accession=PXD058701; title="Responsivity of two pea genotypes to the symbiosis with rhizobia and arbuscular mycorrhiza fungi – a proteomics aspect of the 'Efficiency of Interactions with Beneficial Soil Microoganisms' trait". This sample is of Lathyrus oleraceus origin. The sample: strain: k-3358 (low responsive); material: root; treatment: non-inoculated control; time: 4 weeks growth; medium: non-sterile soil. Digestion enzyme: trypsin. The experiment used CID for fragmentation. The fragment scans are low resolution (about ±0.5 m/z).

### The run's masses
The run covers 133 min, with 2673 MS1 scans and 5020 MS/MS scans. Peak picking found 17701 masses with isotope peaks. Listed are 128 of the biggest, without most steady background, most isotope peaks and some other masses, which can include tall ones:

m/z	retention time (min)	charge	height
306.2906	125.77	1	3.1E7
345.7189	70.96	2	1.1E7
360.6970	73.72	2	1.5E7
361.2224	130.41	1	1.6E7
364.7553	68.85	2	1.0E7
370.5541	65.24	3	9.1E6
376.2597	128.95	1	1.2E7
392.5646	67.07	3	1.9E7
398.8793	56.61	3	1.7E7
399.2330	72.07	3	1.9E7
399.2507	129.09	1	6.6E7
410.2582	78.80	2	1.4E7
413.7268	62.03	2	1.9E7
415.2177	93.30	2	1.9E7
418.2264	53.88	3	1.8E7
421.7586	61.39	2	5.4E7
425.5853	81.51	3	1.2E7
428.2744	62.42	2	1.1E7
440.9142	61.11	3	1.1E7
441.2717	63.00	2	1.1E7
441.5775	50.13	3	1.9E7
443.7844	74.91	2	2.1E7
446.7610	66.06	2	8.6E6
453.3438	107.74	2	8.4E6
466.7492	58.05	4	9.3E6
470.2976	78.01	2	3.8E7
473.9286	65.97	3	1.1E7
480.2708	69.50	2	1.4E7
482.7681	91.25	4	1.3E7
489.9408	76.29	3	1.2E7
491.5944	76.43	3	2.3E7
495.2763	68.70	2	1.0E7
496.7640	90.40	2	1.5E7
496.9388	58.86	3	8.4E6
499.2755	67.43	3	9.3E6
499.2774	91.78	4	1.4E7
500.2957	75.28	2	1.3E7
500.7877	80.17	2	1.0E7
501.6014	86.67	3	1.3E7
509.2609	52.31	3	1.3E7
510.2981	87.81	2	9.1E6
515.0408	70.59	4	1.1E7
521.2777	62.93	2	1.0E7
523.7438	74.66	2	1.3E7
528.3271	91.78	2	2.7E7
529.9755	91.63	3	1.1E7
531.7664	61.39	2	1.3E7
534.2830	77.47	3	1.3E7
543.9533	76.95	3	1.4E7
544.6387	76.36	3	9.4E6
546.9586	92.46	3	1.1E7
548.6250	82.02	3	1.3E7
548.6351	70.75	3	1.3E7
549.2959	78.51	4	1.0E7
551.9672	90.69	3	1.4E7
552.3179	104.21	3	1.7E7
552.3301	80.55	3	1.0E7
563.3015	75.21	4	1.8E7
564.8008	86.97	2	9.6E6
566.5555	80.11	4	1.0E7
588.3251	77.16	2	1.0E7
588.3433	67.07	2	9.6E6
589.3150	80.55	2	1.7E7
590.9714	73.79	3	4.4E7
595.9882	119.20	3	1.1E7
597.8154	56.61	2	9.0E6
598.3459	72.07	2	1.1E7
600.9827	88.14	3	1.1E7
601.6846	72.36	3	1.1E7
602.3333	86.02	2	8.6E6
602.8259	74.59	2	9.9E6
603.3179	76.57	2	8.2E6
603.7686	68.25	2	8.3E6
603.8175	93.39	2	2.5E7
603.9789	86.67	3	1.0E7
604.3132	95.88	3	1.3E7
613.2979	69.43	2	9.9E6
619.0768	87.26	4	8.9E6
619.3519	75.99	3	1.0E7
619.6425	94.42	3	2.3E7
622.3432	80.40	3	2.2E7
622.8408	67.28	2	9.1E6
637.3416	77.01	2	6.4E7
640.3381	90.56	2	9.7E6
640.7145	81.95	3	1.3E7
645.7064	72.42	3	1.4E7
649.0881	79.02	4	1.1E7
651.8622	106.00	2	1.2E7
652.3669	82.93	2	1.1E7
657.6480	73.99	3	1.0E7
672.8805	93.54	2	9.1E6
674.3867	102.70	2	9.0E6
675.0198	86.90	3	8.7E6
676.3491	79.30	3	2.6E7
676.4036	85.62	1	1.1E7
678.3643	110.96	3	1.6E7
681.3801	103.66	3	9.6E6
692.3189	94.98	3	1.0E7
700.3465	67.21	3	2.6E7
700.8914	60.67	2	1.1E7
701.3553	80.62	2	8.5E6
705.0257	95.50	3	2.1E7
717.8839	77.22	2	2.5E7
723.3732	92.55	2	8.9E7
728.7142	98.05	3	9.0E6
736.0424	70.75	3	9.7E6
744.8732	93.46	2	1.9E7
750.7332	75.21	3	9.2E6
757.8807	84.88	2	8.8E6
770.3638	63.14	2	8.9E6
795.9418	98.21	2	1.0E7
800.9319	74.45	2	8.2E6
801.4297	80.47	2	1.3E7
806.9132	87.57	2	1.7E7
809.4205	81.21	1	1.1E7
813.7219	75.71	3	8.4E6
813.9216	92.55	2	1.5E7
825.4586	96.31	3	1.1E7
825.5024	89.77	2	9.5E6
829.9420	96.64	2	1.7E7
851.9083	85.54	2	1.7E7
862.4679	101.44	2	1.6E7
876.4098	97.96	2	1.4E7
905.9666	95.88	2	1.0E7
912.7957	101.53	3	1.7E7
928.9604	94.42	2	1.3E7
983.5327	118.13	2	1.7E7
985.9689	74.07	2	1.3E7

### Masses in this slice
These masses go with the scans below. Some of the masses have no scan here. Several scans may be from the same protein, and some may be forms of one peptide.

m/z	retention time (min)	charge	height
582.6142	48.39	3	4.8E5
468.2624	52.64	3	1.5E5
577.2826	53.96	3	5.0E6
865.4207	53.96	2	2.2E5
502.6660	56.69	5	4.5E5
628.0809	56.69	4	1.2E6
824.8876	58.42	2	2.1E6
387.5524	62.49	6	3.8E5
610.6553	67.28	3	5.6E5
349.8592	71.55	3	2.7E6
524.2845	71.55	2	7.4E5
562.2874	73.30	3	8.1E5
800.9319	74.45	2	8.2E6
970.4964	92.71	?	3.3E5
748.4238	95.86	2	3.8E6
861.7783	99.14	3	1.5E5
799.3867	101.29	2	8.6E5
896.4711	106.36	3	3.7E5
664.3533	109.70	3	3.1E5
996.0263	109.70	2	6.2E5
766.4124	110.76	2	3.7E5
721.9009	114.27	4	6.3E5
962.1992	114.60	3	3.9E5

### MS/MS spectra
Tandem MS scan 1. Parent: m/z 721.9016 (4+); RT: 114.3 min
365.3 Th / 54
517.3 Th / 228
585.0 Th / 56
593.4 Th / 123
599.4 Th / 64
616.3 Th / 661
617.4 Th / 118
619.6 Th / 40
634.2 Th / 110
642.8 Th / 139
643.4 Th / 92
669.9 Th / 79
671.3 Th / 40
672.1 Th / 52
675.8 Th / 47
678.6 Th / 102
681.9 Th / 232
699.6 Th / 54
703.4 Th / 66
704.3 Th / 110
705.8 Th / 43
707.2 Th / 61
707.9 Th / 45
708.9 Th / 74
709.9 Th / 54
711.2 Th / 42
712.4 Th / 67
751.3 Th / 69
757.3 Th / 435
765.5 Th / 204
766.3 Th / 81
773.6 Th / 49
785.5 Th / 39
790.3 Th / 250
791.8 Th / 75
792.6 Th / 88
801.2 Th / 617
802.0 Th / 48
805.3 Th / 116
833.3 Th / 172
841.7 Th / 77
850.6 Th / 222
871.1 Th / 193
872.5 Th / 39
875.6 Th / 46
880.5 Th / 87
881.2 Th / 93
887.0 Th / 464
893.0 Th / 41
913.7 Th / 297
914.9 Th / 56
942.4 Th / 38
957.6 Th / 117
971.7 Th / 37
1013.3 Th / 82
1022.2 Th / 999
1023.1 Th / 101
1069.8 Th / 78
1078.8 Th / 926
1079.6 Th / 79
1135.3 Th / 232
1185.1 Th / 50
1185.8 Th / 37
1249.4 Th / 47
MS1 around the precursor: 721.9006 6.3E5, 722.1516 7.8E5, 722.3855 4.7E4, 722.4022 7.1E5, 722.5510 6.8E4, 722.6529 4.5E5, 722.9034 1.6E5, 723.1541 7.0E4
Best hit: LLSEKEELNEVATSKIEELIVELQK, probability 99%
From: Carbonic anhydrase (KIW84_053353, A0A9D5AIP4)
Peak identities: 517.3 [y4] | 616.3 [y5] | 365.3 [y6²⁺] | 971.7 [y8] | 765.5 [y13²⁺] | 801.2 [y14²⁺] | 850.6 [y15²⁺] | 887.0 [y23³⁺] | 942.4 [b8] | 1185.8 [b10] | 593.4 [b10²⁺] | 678.6 [b12²⁺] | 893.0 [b16²⁺] | 957.6 [b17²⁺] | 1022.2 [b18²⁺] | 681.9 [b18³⁺] | 1078.8 [b19²⁺] | 1135.3 [b20²⁺] | 757.3 [b20³⁺] | 790.3 [b21³⁺] | 1249.4 [b22²⁺] | 833.3 [b22³⁺] | 871.1 [b23³⁺] | 913.7 [b24³⁺] | 599.4 [y5-NH3] | 712.4 [y6-NH3] | 1013.3 [b18-H2O²⁺] | 617.4 [y5 isotope]

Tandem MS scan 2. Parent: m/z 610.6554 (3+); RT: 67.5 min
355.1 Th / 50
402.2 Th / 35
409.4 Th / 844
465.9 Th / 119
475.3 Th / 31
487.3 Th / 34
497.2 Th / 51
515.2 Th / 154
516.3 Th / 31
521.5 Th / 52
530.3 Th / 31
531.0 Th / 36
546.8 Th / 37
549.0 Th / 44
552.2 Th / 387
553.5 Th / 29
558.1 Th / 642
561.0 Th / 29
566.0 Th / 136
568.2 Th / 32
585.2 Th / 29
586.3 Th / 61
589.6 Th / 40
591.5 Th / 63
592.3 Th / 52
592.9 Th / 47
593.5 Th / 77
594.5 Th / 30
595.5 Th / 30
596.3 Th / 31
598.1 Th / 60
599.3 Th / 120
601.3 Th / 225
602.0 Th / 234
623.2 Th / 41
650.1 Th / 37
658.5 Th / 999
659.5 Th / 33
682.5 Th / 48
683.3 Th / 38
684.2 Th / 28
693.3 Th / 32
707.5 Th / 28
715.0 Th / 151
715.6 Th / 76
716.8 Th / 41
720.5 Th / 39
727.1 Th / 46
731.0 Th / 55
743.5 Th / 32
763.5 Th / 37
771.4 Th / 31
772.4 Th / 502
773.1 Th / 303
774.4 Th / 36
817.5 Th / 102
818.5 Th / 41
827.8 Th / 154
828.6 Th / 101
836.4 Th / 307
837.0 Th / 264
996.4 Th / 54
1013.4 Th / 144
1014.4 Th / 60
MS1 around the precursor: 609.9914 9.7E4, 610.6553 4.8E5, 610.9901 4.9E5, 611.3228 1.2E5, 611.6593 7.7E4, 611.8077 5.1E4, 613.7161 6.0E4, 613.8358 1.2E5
Best hit: SAQDIANAELPPTHPIR, probability 99%
From: 14-3-3-like protein (P46266)
Peak identities: 720.5 [y6] | 817.5 [y7] | 409.4 [y7²⁺] | 465.9 [y8²⁺] | 530.3 [y9²⁺] | 566.0 [y10²⁺] | 658.5 [y12²⁺] | 772.4 [y14²⁺] | 836.4 [y15²⁺] | 558.1 [y15³⁺] | 402.2 [b4] | 515.2 [b5] | 586.3 [b6] | 771.4 [b8] | 1013.4 [b10] | 828.6 [b16²⁺] | 497.2 [b5-H2O] | 516.3 [b5 isotope] | 818.5 [y7 isotope] | 1014.4 [b10 isotope]

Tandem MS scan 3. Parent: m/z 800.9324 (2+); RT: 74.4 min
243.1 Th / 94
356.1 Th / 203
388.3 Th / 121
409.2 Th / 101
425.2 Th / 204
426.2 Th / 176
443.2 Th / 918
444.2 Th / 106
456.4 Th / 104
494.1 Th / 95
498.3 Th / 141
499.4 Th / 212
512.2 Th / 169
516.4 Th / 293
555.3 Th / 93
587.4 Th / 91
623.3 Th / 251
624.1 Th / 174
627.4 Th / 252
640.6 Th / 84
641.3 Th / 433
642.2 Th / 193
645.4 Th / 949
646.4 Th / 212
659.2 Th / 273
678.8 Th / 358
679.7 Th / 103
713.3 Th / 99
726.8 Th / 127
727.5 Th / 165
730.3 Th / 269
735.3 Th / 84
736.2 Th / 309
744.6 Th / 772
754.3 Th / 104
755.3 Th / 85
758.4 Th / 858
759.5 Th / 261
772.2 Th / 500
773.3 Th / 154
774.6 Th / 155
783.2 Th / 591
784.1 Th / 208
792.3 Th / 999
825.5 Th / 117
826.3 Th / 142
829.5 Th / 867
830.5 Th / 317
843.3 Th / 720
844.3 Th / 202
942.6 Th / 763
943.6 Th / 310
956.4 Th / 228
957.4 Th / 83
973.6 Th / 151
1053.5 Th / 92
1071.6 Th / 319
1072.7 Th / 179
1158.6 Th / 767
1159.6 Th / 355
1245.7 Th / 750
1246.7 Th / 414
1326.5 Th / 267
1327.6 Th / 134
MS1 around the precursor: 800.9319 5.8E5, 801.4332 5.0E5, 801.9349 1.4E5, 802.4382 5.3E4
Best hit: [Acetyl]-ANQSSELAIEQLKK, probability 99%
From: Carbonic anhydrase (KIW84_053353, A0A9D5AIP4)
Peak identities: 388.3 [y3] | 516.4 [y4] | 645.4 [y5] | 758.4 [y6] | 829.5 [y7] | 942.6 [y8] | 1071.6 [y9] | 1158.6 [y10] | 1245.7 [y11] | 623.3 [y11²⁺] | 744.6 [y13²⁺] | 356.1 [b3] | 443.2 [b4] | 659.2 [b6] | 772.2 [b7] | 843.3 [b8] | 956.4 [b9] | 1326.5 [b12] | 498.3 [y4-H2O] | 499.4 [y4-NH3] | 1053.5 [y9-H2O] | 425.2 [b4-H2O] | 512.2 [b5-H2O] | 641.3 [b6-H2O] | 754.3 [b7-H2O] | 826.3 [b8-NH3] | 792.3 [precursor-H2O²⁺] | 444.2 [b4 isotope] | 646.4 [y5 isotope] | 759.5 [y6 isotope] | 773.3 [b7 isotope] | 830.5 [y7 isotope] | 844.3 [b8 isotope] | 943.6 [y8 isotope] | 957.4 [b9 isotope] | 1072.7 [y9 isotope] | 1159.6 [y10 isotope] | 1246.7 [y11 isotope] | 1327.6 [b12 isotope]

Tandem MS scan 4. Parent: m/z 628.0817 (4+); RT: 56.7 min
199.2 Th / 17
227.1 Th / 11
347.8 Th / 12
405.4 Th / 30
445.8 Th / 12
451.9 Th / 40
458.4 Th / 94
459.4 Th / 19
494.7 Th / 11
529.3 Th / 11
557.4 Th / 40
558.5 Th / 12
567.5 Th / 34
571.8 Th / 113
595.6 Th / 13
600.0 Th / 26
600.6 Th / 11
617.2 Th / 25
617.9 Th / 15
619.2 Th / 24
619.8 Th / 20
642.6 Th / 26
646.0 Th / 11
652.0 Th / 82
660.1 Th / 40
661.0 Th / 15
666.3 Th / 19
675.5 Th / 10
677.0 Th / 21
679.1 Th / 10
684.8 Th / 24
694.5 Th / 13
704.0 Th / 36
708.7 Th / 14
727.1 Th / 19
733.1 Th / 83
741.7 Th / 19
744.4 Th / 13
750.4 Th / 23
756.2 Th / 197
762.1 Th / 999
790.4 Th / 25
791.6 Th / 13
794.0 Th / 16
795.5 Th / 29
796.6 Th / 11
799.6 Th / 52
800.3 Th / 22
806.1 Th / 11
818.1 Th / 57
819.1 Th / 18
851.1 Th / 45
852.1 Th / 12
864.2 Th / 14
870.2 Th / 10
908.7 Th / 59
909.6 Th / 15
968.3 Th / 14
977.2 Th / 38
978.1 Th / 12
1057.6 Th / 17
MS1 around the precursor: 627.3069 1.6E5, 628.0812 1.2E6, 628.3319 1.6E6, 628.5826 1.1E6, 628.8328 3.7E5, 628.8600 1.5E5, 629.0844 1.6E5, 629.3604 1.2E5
Best hit: IISSIEQKEESRGNEDHVAVIR, probability 99%
From: 14-3-3-like protein (P46266)
Peak identities: 458.4 [y4] | 557.4 [y5] | 405.4 [y7²⁺] | 677.0 [y12²⁺] | 451.9 [y12³⁺] | 704.0 [y18³⁺] | 762.1 [y20³⁺] | 799.6 [y21³⁺] | 851.1 [b15²⁺] | 908.7 [b16²⁺] | 977.2 [b17²⁺] | 652.0 [b17³⁺] | 733.1 [y19³⁺ or y13-NH3²⁺] | 459.4 [y4 isotope] | 558.5 [y5 isotope]

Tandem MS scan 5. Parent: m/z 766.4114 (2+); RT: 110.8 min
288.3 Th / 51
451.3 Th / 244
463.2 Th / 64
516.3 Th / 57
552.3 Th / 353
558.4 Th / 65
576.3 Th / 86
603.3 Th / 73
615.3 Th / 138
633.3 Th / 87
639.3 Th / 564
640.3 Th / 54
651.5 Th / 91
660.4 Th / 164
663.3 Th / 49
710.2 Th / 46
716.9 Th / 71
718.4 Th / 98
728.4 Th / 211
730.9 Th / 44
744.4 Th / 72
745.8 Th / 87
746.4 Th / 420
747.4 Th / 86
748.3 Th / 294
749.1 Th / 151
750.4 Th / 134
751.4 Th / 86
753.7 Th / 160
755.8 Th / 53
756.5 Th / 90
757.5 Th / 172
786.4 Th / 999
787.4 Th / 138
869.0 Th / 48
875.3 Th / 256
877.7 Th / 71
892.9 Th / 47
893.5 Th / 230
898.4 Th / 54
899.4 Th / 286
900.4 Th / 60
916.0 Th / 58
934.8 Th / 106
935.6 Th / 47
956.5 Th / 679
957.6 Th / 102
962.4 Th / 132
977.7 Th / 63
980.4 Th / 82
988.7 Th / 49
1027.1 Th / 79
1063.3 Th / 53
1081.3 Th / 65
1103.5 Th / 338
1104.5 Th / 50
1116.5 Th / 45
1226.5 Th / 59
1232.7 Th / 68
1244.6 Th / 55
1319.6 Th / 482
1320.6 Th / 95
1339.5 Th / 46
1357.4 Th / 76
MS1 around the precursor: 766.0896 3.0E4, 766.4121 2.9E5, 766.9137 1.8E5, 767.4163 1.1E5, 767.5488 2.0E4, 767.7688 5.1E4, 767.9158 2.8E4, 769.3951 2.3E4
Best hit: VISEFGIFSTYLR, probability 99%
From: Glutathione synthetase, chloroplastic (KIW84_030452, A0A9D4XSM0)
Peak identities: 288.3 [y2] | 451.3 [y3] | 552.3 [y4] | 639.3 [y5] | 786.4 [y6] | 899.4 [y7] | 956.5 [y8] | 1103.5 [y9] | 1232.7 [y10] | 1319.6 [y11] | 660.4 [y11²⁺] | 716.9 [y12²⁺] | 576.3 [b5] | 633.3 [b6] | 746.4 [b7] | 893.5 [b8] | 980.4 [b9] | 1244.6 [b11] | 651.5 [y11-H2O²⁺] | 558.4 [b5-H2O] | 615.3 [b6-H2O] | 728.4 [b7-H2O] | 962.4 [b9-H2O] | 1226.5 [b11-H2O] | 718.4 [a7] | 757.5 [precursor-H2O²⁺] | 640.3 [y5 isotope] | 747.4 [b7 isotope] | 787.4 [y6 isotope] | 900.4 [y7 isotope] | 957.6 [y8 isotope] | 1104.5 [y9 isotope] | 1320.6 [y11 isotope]

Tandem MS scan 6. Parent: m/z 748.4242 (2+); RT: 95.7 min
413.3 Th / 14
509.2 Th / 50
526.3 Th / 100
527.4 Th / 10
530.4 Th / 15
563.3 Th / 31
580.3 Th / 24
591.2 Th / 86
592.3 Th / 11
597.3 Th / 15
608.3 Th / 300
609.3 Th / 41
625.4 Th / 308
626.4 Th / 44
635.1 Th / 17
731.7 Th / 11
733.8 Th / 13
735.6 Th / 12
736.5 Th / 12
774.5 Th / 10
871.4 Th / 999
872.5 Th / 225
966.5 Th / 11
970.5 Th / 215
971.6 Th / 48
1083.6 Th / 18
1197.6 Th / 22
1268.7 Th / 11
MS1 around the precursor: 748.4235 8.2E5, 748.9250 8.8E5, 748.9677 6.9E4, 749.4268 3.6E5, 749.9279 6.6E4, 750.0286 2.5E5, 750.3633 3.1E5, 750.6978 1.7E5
Best hit: NIANIVPPFNQLR, probability 99%
From: Carbonic anhydrase (KIW84_053353, A0A9D5AIP4)
Peak identities: 530.4 [y4] | 871.4 [y7] | 970.5 [y8] | 1197.6 [y10] | 526.3 [b5] | 625.4 [b6] | 966.5 [b9] | 509.2 [b5-NH3] | 608.3 [b6-NH3] | 527.4 [b5 isotope] | 609.3 [b6-NH3 isotope] | 626.4 [b6 isotope] | 872.5 [y7 isotope] | 971.6 [y8 isotope]

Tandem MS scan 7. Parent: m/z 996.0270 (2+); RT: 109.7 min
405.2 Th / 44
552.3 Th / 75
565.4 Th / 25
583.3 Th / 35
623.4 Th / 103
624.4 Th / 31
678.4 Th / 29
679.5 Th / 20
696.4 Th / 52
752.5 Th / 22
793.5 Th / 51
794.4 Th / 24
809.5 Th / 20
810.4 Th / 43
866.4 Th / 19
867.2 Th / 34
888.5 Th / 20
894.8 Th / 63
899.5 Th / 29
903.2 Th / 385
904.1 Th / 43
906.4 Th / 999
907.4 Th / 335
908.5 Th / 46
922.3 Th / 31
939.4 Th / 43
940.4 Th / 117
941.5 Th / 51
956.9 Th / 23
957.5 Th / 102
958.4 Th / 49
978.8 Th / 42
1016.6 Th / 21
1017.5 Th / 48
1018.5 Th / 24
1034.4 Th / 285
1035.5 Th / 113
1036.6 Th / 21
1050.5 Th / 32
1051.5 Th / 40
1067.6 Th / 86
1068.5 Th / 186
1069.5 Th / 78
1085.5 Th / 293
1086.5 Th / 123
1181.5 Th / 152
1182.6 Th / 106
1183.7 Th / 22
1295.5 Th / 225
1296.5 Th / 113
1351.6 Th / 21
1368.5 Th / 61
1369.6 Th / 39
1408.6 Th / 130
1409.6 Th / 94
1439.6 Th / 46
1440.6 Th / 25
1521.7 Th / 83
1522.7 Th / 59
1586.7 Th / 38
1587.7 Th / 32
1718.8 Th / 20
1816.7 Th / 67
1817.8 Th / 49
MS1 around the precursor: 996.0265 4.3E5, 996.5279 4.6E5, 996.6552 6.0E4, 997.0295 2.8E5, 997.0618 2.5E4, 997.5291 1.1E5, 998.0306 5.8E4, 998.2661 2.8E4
Best hit: VSPSVILNFQPGEAFMVR, probability 99%
From: Carbonic anhydrase (KIW84_053353, A0A9D5AIP4)
Peak identities: 405.2 [y3] | 552.3 [y4] | 623.4 [y5] | 809.5 [y7] | 906.4 [y8] | 1034.4 [y9] | 1181.5 [y10] | 1295.5 [y11] | 1408.6 [y12] | 1521.7 [y13] | 903.2 [y16²⁺] | 583.3 [b6] | 696.4 [b7] | 810.4 [b8] | 957.5 [b9] | 1085.5 [b10] | 1368.5 [b13] | 1439.6 [b14] | 1586.7 [b15] | 1816.7 [b17] | 888.5 [y8-H2O] | 565.4 [b6-H2O] | 678.4 [b7-H2O] | 793.5 [b8-NH3] | 939.4 [b9-H2O] | 940.4 [b9-NH3] | 1067.6 [b10-H2O] | 1068.5 [b10-NH3] | 1351.6 [b13-NH3] | 624.4 [y5 isotope] | 794.4 [b8-NH3 isotope] | 907.4 [y8 isotope] | 941.5 [b9-NH3 isotope] | 958.4 [b9 isotope] | 1035.5 [y9 isotope] | 1069.5 [b10-NH3 isotope] | 1086.5 [b10 isotope] | 1296.5 [y11 isotope] | 1369.6 [b13 isotope] | 1409.6 [y12 isotope] | 1440.6 [b14 isotope] | 1522.7 [y13 isotope] | 1587.7 [b15 isotope] | 1817.8 [b17 isotope]

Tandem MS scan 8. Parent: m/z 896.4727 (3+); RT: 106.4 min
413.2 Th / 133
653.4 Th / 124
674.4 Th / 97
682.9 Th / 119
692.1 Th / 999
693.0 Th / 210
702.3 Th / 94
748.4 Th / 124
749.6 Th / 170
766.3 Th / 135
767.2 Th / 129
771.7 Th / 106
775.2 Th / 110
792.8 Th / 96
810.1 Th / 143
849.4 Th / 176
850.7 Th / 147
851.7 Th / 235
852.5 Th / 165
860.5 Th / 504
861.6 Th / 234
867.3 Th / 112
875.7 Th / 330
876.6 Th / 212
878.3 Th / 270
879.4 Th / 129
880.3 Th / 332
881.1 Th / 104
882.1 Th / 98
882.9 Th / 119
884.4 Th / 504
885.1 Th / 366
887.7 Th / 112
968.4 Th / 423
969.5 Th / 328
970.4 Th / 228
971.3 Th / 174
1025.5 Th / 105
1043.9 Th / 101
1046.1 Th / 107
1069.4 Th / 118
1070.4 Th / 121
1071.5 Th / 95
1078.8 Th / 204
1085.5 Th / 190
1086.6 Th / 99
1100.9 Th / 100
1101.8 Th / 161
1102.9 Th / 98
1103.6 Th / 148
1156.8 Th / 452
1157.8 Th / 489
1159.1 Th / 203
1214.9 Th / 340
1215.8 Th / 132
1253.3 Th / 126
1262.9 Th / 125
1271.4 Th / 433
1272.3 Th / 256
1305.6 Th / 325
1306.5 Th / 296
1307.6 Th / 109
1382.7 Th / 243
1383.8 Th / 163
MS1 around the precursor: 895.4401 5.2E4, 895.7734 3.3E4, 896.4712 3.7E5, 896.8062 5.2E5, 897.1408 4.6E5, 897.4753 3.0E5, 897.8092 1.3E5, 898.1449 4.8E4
Best hit: YVIRPYTPISDPESTGYFDLLIK, probability 99%
From: NADH-cytochrome b5 reductase (KIW84_041359, A0A9D4XCF2)
Peak identities: 748.4 [y6] | 968.4 [y8] | 1069.4 [y9] | 1382.7 [y12] | 692.1 [y12²⁺] | 749.6 [y13²⁺] | 792.8 [y14²⁺] | 849.4 [y15²⁺] | 1078.8 [y19²⁺] | 1103.6 [b9] | 1305.6 [b11] | 653.4 [b11²⁺] | 702.3 [b12²⁺] | 766.3 [b13²⁺] | 810.1 [b14²⁺] | 860.5 [b15²⁺] | 1043.9 [b18²⁺] | 1101.8 [b19²⁺] | 1157.8 [b20²⁺] | 1214.9 [b21²⁺] | 1271.4 [b22²⁺] | 1085.5 [b9-H2O] | 1156.8 [y20²⁺ or y10] | 969.5 [y8 isotope] | 1306.5 [b11 isotope] | 1383.8 [y12 isotope]

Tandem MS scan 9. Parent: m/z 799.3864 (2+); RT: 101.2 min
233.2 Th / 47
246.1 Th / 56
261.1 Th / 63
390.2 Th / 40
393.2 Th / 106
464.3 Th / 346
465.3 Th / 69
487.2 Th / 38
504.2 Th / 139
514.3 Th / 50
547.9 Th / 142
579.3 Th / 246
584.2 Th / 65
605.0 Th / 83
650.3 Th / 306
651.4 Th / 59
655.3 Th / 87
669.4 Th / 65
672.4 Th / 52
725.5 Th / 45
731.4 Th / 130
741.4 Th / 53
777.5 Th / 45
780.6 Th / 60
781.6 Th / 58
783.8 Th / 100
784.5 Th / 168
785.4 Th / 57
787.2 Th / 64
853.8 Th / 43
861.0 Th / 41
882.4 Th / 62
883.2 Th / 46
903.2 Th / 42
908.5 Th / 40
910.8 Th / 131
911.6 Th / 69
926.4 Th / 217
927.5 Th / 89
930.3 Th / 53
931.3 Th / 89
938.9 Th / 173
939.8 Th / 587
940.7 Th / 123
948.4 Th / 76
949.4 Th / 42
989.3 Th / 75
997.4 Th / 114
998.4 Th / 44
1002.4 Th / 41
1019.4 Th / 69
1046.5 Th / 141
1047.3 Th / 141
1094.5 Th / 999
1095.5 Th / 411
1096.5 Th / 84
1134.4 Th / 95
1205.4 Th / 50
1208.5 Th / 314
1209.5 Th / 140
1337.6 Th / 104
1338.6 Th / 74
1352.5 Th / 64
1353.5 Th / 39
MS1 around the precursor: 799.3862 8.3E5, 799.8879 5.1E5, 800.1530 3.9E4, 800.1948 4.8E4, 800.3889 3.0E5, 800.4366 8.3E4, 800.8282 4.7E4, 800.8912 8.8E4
Best hit: no reliable match

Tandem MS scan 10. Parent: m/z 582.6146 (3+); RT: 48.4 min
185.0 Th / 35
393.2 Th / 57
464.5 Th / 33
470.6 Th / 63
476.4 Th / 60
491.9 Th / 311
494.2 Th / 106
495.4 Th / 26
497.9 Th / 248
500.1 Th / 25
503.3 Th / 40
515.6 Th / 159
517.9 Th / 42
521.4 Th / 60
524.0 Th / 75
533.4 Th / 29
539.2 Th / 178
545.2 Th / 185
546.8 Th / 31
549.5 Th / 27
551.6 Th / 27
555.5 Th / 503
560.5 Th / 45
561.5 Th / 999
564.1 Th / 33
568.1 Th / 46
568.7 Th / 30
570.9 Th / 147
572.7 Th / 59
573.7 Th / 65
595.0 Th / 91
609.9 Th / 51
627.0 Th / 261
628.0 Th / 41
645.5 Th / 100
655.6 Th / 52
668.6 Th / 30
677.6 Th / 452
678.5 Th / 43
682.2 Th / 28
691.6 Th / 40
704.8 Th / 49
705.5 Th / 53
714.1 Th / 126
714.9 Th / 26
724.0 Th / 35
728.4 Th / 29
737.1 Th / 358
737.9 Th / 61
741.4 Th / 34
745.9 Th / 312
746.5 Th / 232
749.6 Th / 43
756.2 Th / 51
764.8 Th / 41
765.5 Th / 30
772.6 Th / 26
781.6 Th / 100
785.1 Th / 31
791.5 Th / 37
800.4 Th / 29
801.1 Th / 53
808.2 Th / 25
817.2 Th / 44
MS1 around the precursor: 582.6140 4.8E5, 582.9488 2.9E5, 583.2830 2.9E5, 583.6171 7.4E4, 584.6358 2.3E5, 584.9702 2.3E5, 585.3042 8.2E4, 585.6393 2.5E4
Best hit: [Acetyl]-AAAHTPREENVYM[Oxidation]AK, probability 99%
From: 14-3-3-like protein (P46266)
Peak identities: 741.4 [y6] | 627.0 [y10²⁺] | 677.6 [y11²⁺] | 745.9 [y12²⁺] | 497.9 [y12³⁺] | 781.6 [y13²⁺] | 545.2 [y14³⁺] | 185.0 [b2] | 393.2 [b4] | 494.2 [b5] | 737.1 [y12-H2O²⁺] | 495.4 [b5 isotope]

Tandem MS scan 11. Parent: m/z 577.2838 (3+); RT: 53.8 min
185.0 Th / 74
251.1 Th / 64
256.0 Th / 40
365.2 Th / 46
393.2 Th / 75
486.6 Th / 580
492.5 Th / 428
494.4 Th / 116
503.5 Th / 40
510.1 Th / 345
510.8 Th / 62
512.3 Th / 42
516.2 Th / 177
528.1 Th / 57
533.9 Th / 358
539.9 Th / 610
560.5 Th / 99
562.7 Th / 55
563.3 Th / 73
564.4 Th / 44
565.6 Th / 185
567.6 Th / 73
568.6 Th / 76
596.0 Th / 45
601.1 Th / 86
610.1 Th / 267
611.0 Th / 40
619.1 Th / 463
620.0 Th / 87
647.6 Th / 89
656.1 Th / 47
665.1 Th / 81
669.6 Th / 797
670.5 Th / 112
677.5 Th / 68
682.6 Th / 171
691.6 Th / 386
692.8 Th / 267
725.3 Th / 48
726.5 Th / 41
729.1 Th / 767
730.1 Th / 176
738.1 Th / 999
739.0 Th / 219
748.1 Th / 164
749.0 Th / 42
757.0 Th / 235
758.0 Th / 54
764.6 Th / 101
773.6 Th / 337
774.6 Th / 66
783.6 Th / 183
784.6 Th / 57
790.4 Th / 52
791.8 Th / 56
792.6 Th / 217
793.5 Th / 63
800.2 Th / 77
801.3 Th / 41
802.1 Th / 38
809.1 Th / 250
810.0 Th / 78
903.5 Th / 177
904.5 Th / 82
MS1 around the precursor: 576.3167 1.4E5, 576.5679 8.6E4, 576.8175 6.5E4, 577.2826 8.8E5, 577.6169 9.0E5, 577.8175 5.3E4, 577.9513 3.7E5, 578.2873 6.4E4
Against scan 10, this peptide measures about 15.99 Da lighter. Shared peaks include that scan's b2 and b4. Shifted by that mass, divided by the ion's charge: that scan's y6 to 725.3, y10²⁺ to 619.1, y11²⁺ to 669.6, y12²⁺ to 738.1, y13²⁺ to 773.6.
Best hit: [Acetyl]-AAAHTPREENVYMAK, probability 99%
From: 14-3-3-like protein (P46266)
Peak identities: 512.3 [y4] | 725.3 [y6] | 619.1 [y10²⁺] | 669.6 [y11²⁺] | 738.1 [y12²⁺] | 773.6 [y13²⁺] | 516.2 [y13³⁺] | 809.1 [y14²⁺] | 539.9 [y14³⁺] | 185.0 [b2] | 256.0 [b3] | 393.2 [b4] | 503.5 [b9²⁺] | 560.5 [b10²⁺] | 691.6 [b12²⁺] | 757.0 [b13²⁺] | 792.6 [b14²⁺] | 601.1 [b11-H2O²⁺] | 748.1 [b13-H2O²⁺] | 783.6 [b14-H2O²⁺] | 492.5 [y8²⁺ or y12³⁺] | 610.1 [b11²⁺ or y10-H2O²⁺]

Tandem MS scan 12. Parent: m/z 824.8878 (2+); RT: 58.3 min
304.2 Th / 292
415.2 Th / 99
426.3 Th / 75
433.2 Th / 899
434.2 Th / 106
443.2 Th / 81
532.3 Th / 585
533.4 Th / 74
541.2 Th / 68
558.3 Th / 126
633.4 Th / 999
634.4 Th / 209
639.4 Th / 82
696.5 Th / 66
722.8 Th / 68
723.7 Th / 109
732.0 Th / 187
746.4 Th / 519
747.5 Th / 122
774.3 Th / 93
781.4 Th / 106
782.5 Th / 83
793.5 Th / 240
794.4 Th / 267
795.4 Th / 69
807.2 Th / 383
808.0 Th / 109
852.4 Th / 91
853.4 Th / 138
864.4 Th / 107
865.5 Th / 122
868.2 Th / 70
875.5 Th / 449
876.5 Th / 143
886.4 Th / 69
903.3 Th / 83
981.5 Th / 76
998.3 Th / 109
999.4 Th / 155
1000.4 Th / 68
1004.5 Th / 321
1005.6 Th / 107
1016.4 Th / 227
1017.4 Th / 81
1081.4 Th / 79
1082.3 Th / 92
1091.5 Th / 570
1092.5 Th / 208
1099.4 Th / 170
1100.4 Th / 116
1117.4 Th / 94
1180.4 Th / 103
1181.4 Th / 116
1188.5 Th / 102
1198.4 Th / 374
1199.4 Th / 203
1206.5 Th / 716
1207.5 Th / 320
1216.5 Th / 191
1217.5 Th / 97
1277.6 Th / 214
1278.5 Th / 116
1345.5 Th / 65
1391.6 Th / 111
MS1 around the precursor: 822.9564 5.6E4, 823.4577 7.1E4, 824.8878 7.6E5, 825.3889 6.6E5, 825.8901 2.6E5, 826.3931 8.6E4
Best hit: VSANADSEELTVEER, probability 99%
From: 14-3-3-like protein (P46266)
Peak identities: 304.2 [y2] | 433.2 [y3] | 532.3 [y4] | 633.4 [y5] | 746.4 [y6] | 875.5 [y7] | 1004.5 [y8] | 1091.5 [y9] | 1206.5 [y10] | 1277.6 [y11] | 639.4 [y11²⁺] | 1391.6 [y12] | 696.5 [y12²⁺] | 732.0 [y13²⁺] | 443.2 [b5] | 558.3 [b6] | 774.3 [b8] | 903.3 [b9] | 1016.4 [b10] | 1117.4 [b11] | 1216.5 [b12] | 1345.5 [b13] | 722.8 [y13-H2O²⁺] | 426.3 [b5-NH3] | 541.2 [b6-NH3] | 886.4 [b9-NH3] | 999.4 [b10-NH3] | 415.2 [a5 or y3-H2O] | 434.2 [y3 isotope] | 533.4 [y4 isotope] | 634.4 [y5 isotope] | 747.5 [y6 isotope] | 876.5 [y7 isotope] | 1000.4 [b10-NH3 isotope] | 1005.6 [y8 isotope] | 1017.4 [b10 isotope] | 1092.5 [y9 isotope] | 1207.5 [y10 isotope] | 1217.5 [b12 isotope] | 1278.5 [y11 isotope]

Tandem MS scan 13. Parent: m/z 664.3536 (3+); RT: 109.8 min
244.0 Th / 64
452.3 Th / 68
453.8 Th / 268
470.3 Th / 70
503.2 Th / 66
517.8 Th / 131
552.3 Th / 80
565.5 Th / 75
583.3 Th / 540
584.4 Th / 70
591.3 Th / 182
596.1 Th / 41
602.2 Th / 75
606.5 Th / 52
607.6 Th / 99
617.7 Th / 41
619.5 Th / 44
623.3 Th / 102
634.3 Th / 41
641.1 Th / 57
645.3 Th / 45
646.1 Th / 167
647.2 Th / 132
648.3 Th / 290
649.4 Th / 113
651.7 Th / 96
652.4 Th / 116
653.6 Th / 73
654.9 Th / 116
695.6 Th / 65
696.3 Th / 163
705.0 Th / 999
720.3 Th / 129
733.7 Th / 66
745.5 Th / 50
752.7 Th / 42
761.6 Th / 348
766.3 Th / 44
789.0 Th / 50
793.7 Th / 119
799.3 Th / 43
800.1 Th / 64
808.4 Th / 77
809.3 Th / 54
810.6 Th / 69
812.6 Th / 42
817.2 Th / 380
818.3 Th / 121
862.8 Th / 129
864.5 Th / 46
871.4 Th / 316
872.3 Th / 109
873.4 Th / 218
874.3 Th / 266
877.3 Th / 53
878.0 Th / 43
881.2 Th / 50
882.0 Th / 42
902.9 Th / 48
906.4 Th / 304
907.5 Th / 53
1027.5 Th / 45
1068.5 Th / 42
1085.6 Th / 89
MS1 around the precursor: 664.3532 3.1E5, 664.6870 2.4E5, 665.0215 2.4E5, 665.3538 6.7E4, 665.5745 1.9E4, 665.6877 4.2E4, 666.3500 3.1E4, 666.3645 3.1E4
Same neutral mass as scan 7, in a different charge state and at about the same time. Recurring here: that scan's b6, b7, b10, y4, y5, y8 and y16²⁺.
Best hit: VSPSVILNFQPGEAFMVR, probability 99%
From: Carbonic anhydrase (KIW84_053353, A0A9D5AIP4)
Peak identities: 552.3 [y4] | 623.3 [y5] | 906.4 [y8] | 453.8 [y8²⁺] | 517.8 [y9²⁺] | 591.3 [y10²⁺] | 648.3 [y11²⁺] | 705.0 [y12²⁺] | 761.6 [y13²⁺] | 902.9 [y16²⁺] | 583.3 [b6] | 696.3 [b7] | 1085.6 [b10] | 720.3 [b14²⁺] | 452.3 [b5-H2O] | 584.4 [b6 isotope] | 907.5 [y8 isotope]

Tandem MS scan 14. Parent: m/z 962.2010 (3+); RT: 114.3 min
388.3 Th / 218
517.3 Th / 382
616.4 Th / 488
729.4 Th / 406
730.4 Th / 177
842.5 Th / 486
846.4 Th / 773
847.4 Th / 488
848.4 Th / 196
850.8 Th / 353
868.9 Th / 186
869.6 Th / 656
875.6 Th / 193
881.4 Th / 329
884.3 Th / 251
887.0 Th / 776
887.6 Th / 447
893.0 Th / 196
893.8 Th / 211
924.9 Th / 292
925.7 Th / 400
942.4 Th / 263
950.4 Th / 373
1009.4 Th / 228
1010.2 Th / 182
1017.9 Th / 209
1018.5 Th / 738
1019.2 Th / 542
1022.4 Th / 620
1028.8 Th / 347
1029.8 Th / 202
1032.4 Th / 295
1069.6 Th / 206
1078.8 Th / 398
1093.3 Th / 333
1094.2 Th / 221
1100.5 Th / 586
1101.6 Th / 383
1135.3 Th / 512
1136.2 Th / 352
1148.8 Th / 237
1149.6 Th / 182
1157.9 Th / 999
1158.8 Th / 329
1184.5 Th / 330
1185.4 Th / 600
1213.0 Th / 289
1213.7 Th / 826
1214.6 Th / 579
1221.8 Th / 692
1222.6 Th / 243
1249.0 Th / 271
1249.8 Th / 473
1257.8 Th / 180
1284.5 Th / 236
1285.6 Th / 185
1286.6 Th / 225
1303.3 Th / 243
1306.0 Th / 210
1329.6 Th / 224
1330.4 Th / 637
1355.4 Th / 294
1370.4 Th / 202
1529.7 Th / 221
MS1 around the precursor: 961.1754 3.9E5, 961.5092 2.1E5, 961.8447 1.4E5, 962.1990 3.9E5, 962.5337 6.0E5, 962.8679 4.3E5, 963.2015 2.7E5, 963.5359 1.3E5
The same neutral mass as scan 1, at another charge and at about the same time. Recurring here: that scan's b18²⁺, b19²⁺, b20²⁺, b22²⁺, y4, y5, y15²⁺ and y23³⁺.
Best hit: LLSEKEELNEVATSKIEELIVELQK, probability 99%
From: Carbonic anhydrase (KIW84_053353, A0A9D5AIP4)
Peak identities: 388.3 [y3] | 517.3 [y4] | 616.4 [y5] | 729.4 [y6] | 842.5 [y7] | 1100.5 [y9] | 1213.7 [y10] | 1529.7 [y13] | 850.8 [y15²⁺] | 1028.8 [y18²⁺] | 1093.3 [y19²⁺] | 1157.9 [y20²⁺] | 1221.8 [y21²⁺] | 1286.6 [y22²⁺] | 1329.6 [y23²⁺] | 887.0 [y23³⁺] | 942.4 [b8] | 1185.4 [b10] | 1284.5 [b11] | 1355.4 [b12] | 893.0 [b16²⁺] | 1022.4 [b18²⁺] | 1078.8 [b19²⁺] | 1135.3 [b20²⁺] | 1184.5 [b21²⁺] | 1249.0 [b22²⁺] | 1306.0 [b23²⁺] | 1148.8 [y20-H2O²⁺] | 1069.6 [b19-H2O²⁺] | 730.4 [y6 isotope] | 1101.6 [y9 isotope] | 1214.6 [y10 isotope] | 1285.6 [b11 isotope]

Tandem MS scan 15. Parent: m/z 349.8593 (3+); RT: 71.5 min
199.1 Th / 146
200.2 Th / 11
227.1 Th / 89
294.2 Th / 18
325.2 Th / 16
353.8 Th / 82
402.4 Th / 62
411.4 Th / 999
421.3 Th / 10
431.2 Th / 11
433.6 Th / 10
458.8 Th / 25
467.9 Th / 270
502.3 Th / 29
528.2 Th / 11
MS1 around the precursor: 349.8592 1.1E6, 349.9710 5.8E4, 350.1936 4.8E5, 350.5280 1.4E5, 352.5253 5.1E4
Best hit: IIDGFAHFK, probability 99%
From: Carbonic anhydrase (KIW84_053353, A0A9D5AIP4)
Peak identities: 502.3 [y4] | 353.8 [y6²⁺] | 411.4 [y7²⁺] | 467.9 [y8²⁺] | 227.1 [b2] | 402.4 [y7-H2O²⁺] | 458.8 [y8-H2O²⁺] | 199.1 [a2]

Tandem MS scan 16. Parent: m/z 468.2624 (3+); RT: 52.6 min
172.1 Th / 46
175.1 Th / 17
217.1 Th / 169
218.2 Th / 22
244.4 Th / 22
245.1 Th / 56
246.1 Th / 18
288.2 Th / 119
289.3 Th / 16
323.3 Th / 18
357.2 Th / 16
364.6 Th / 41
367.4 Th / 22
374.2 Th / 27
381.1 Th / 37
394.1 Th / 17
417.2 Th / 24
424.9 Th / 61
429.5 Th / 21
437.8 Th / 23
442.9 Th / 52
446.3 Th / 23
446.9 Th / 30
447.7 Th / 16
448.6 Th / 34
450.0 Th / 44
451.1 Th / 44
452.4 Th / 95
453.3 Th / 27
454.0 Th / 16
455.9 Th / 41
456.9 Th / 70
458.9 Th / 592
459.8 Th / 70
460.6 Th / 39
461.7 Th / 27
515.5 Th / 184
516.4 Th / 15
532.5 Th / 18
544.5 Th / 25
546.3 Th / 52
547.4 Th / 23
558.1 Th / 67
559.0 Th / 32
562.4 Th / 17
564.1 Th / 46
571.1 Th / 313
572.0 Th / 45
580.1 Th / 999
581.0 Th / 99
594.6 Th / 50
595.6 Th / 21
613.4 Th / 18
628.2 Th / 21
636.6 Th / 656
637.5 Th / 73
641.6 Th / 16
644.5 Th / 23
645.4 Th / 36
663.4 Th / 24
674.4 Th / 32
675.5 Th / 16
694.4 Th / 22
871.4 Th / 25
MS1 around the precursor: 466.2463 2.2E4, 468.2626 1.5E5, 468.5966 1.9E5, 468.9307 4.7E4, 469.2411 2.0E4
Best hit: MLEINKKEEIR, probability 99%
From: Glutathione synthetase, chloroplastic (KIW84_030452, A0A9D4XSM0)
Peak identities: 288.2 [y2] | 417.2 [y3] | 546.3 [y4] | 674.4 [y5] | 458.9 [y7²⁺] | 515.5 [y8²⁺] | 580.1 [y9²⁺] | 636.6 [y10²⁺] | 245.1 [b2] | 374.2 [b3] | 571.1 [y9-H2O²⁺] | 217.1 [a2] | 547.4 [y4 isotope] | 675.5 [y5 isotope]

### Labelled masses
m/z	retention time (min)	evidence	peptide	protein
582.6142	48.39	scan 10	[Acetyl]-AAAHTPREENVYM[Oxidation]AK	14-3-3-like protein (P46266)
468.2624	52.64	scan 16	MLEINKKEEIR	Glutathione synthetase, chloroplastic (A0A9D4XSM0)
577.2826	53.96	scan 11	[Acetyl]-AAAHTPREENVYMAK	14-3-3-like protein (P46266)
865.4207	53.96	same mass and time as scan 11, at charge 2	[Acetyl]-AAAHTPREENVYMAK	14-3-3-like protein (P46266)
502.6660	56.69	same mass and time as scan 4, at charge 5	IISSIEQKEESRGNEDHVAVIR	14-3-3-like protein (P46266)
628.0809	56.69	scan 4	IISSIEQKEESRGNEDHVAVIR	14-3-3-like protein (P46266)
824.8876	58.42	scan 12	VSANADSEELTVEER	14-3-3-like protein (P46266)
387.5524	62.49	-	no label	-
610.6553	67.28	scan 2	SAQDIANAELPPTHPIR	14-3-3-like protein (P46266)
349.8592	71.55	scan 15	IIDGFAHFK	Carbonic anhydrase (A0A9D5AIP4)
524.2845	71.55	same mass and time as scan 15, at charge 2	IIDGFAHFK	Carbonic anhydrase (A0A9D5AIP4)
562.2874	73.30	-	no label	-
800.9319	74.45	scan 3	[Acetyl]-ANQSSELAIEQLKK	Carbonic anhydrase (A0A9D5AIP4)
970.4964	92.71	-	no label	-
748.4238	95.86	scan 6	NIANIVPPFNQLR	Carbonic anhydrase (A0A9D5AIP4)
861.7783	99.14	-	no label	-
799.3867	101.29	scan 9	no label	-
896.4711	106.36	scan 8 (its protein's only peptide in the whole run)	YVIRPYTPISDPESTGYFDLLIK	NADH-cytochrome b5 reductase (A0A9D4XCF2) (rests on one peptide)
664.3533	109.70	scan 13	VSPSVILNFQPGEAFMVR	Carbonic anhydrase (A0A9D5AIP4)
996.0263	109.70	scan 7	VSPSVILNFQPGEAFMVR	Carbonic anhydrase (A0A9D5AIP4)
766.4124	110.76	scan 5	VISEFGIFSTYLR	Glutathione synthetase, chloroplastic (A0A9D4XSM0)
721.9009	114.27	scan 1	LLSEKEELNEVATSKIEELIVELQK	Carbonic anhydrase (A0A9D5AIP4)
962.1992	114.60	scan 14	LLSEKEELNEVATSKIEELIVELQK	Carbonic anhydrase (A0A9D5AIP4)

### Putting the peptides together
- Scans 1, 3, 6, 7, 13, 14 and 15: 5 peptides of Carbonic anhydrase (KIW84_053353, A0A9D5AIP4). These scans cover residues 2-40, 49-57 and 89-119 of its 247 residues.
- Scans 2, 4, 10, 11 and 12: 4 peptides of 14-3-3-like protein (P46266). These scans cover residues 2-16, 34-48, 68-89 and 160-176 of its 260 residues.
- Scans 5 and 16: 2 peptides of Glutathione synthetase, chloroplastic (KIW84_030452, A0A9D4XSM0). These scans cover residues 176-186 and 485-497 of its 537 residues.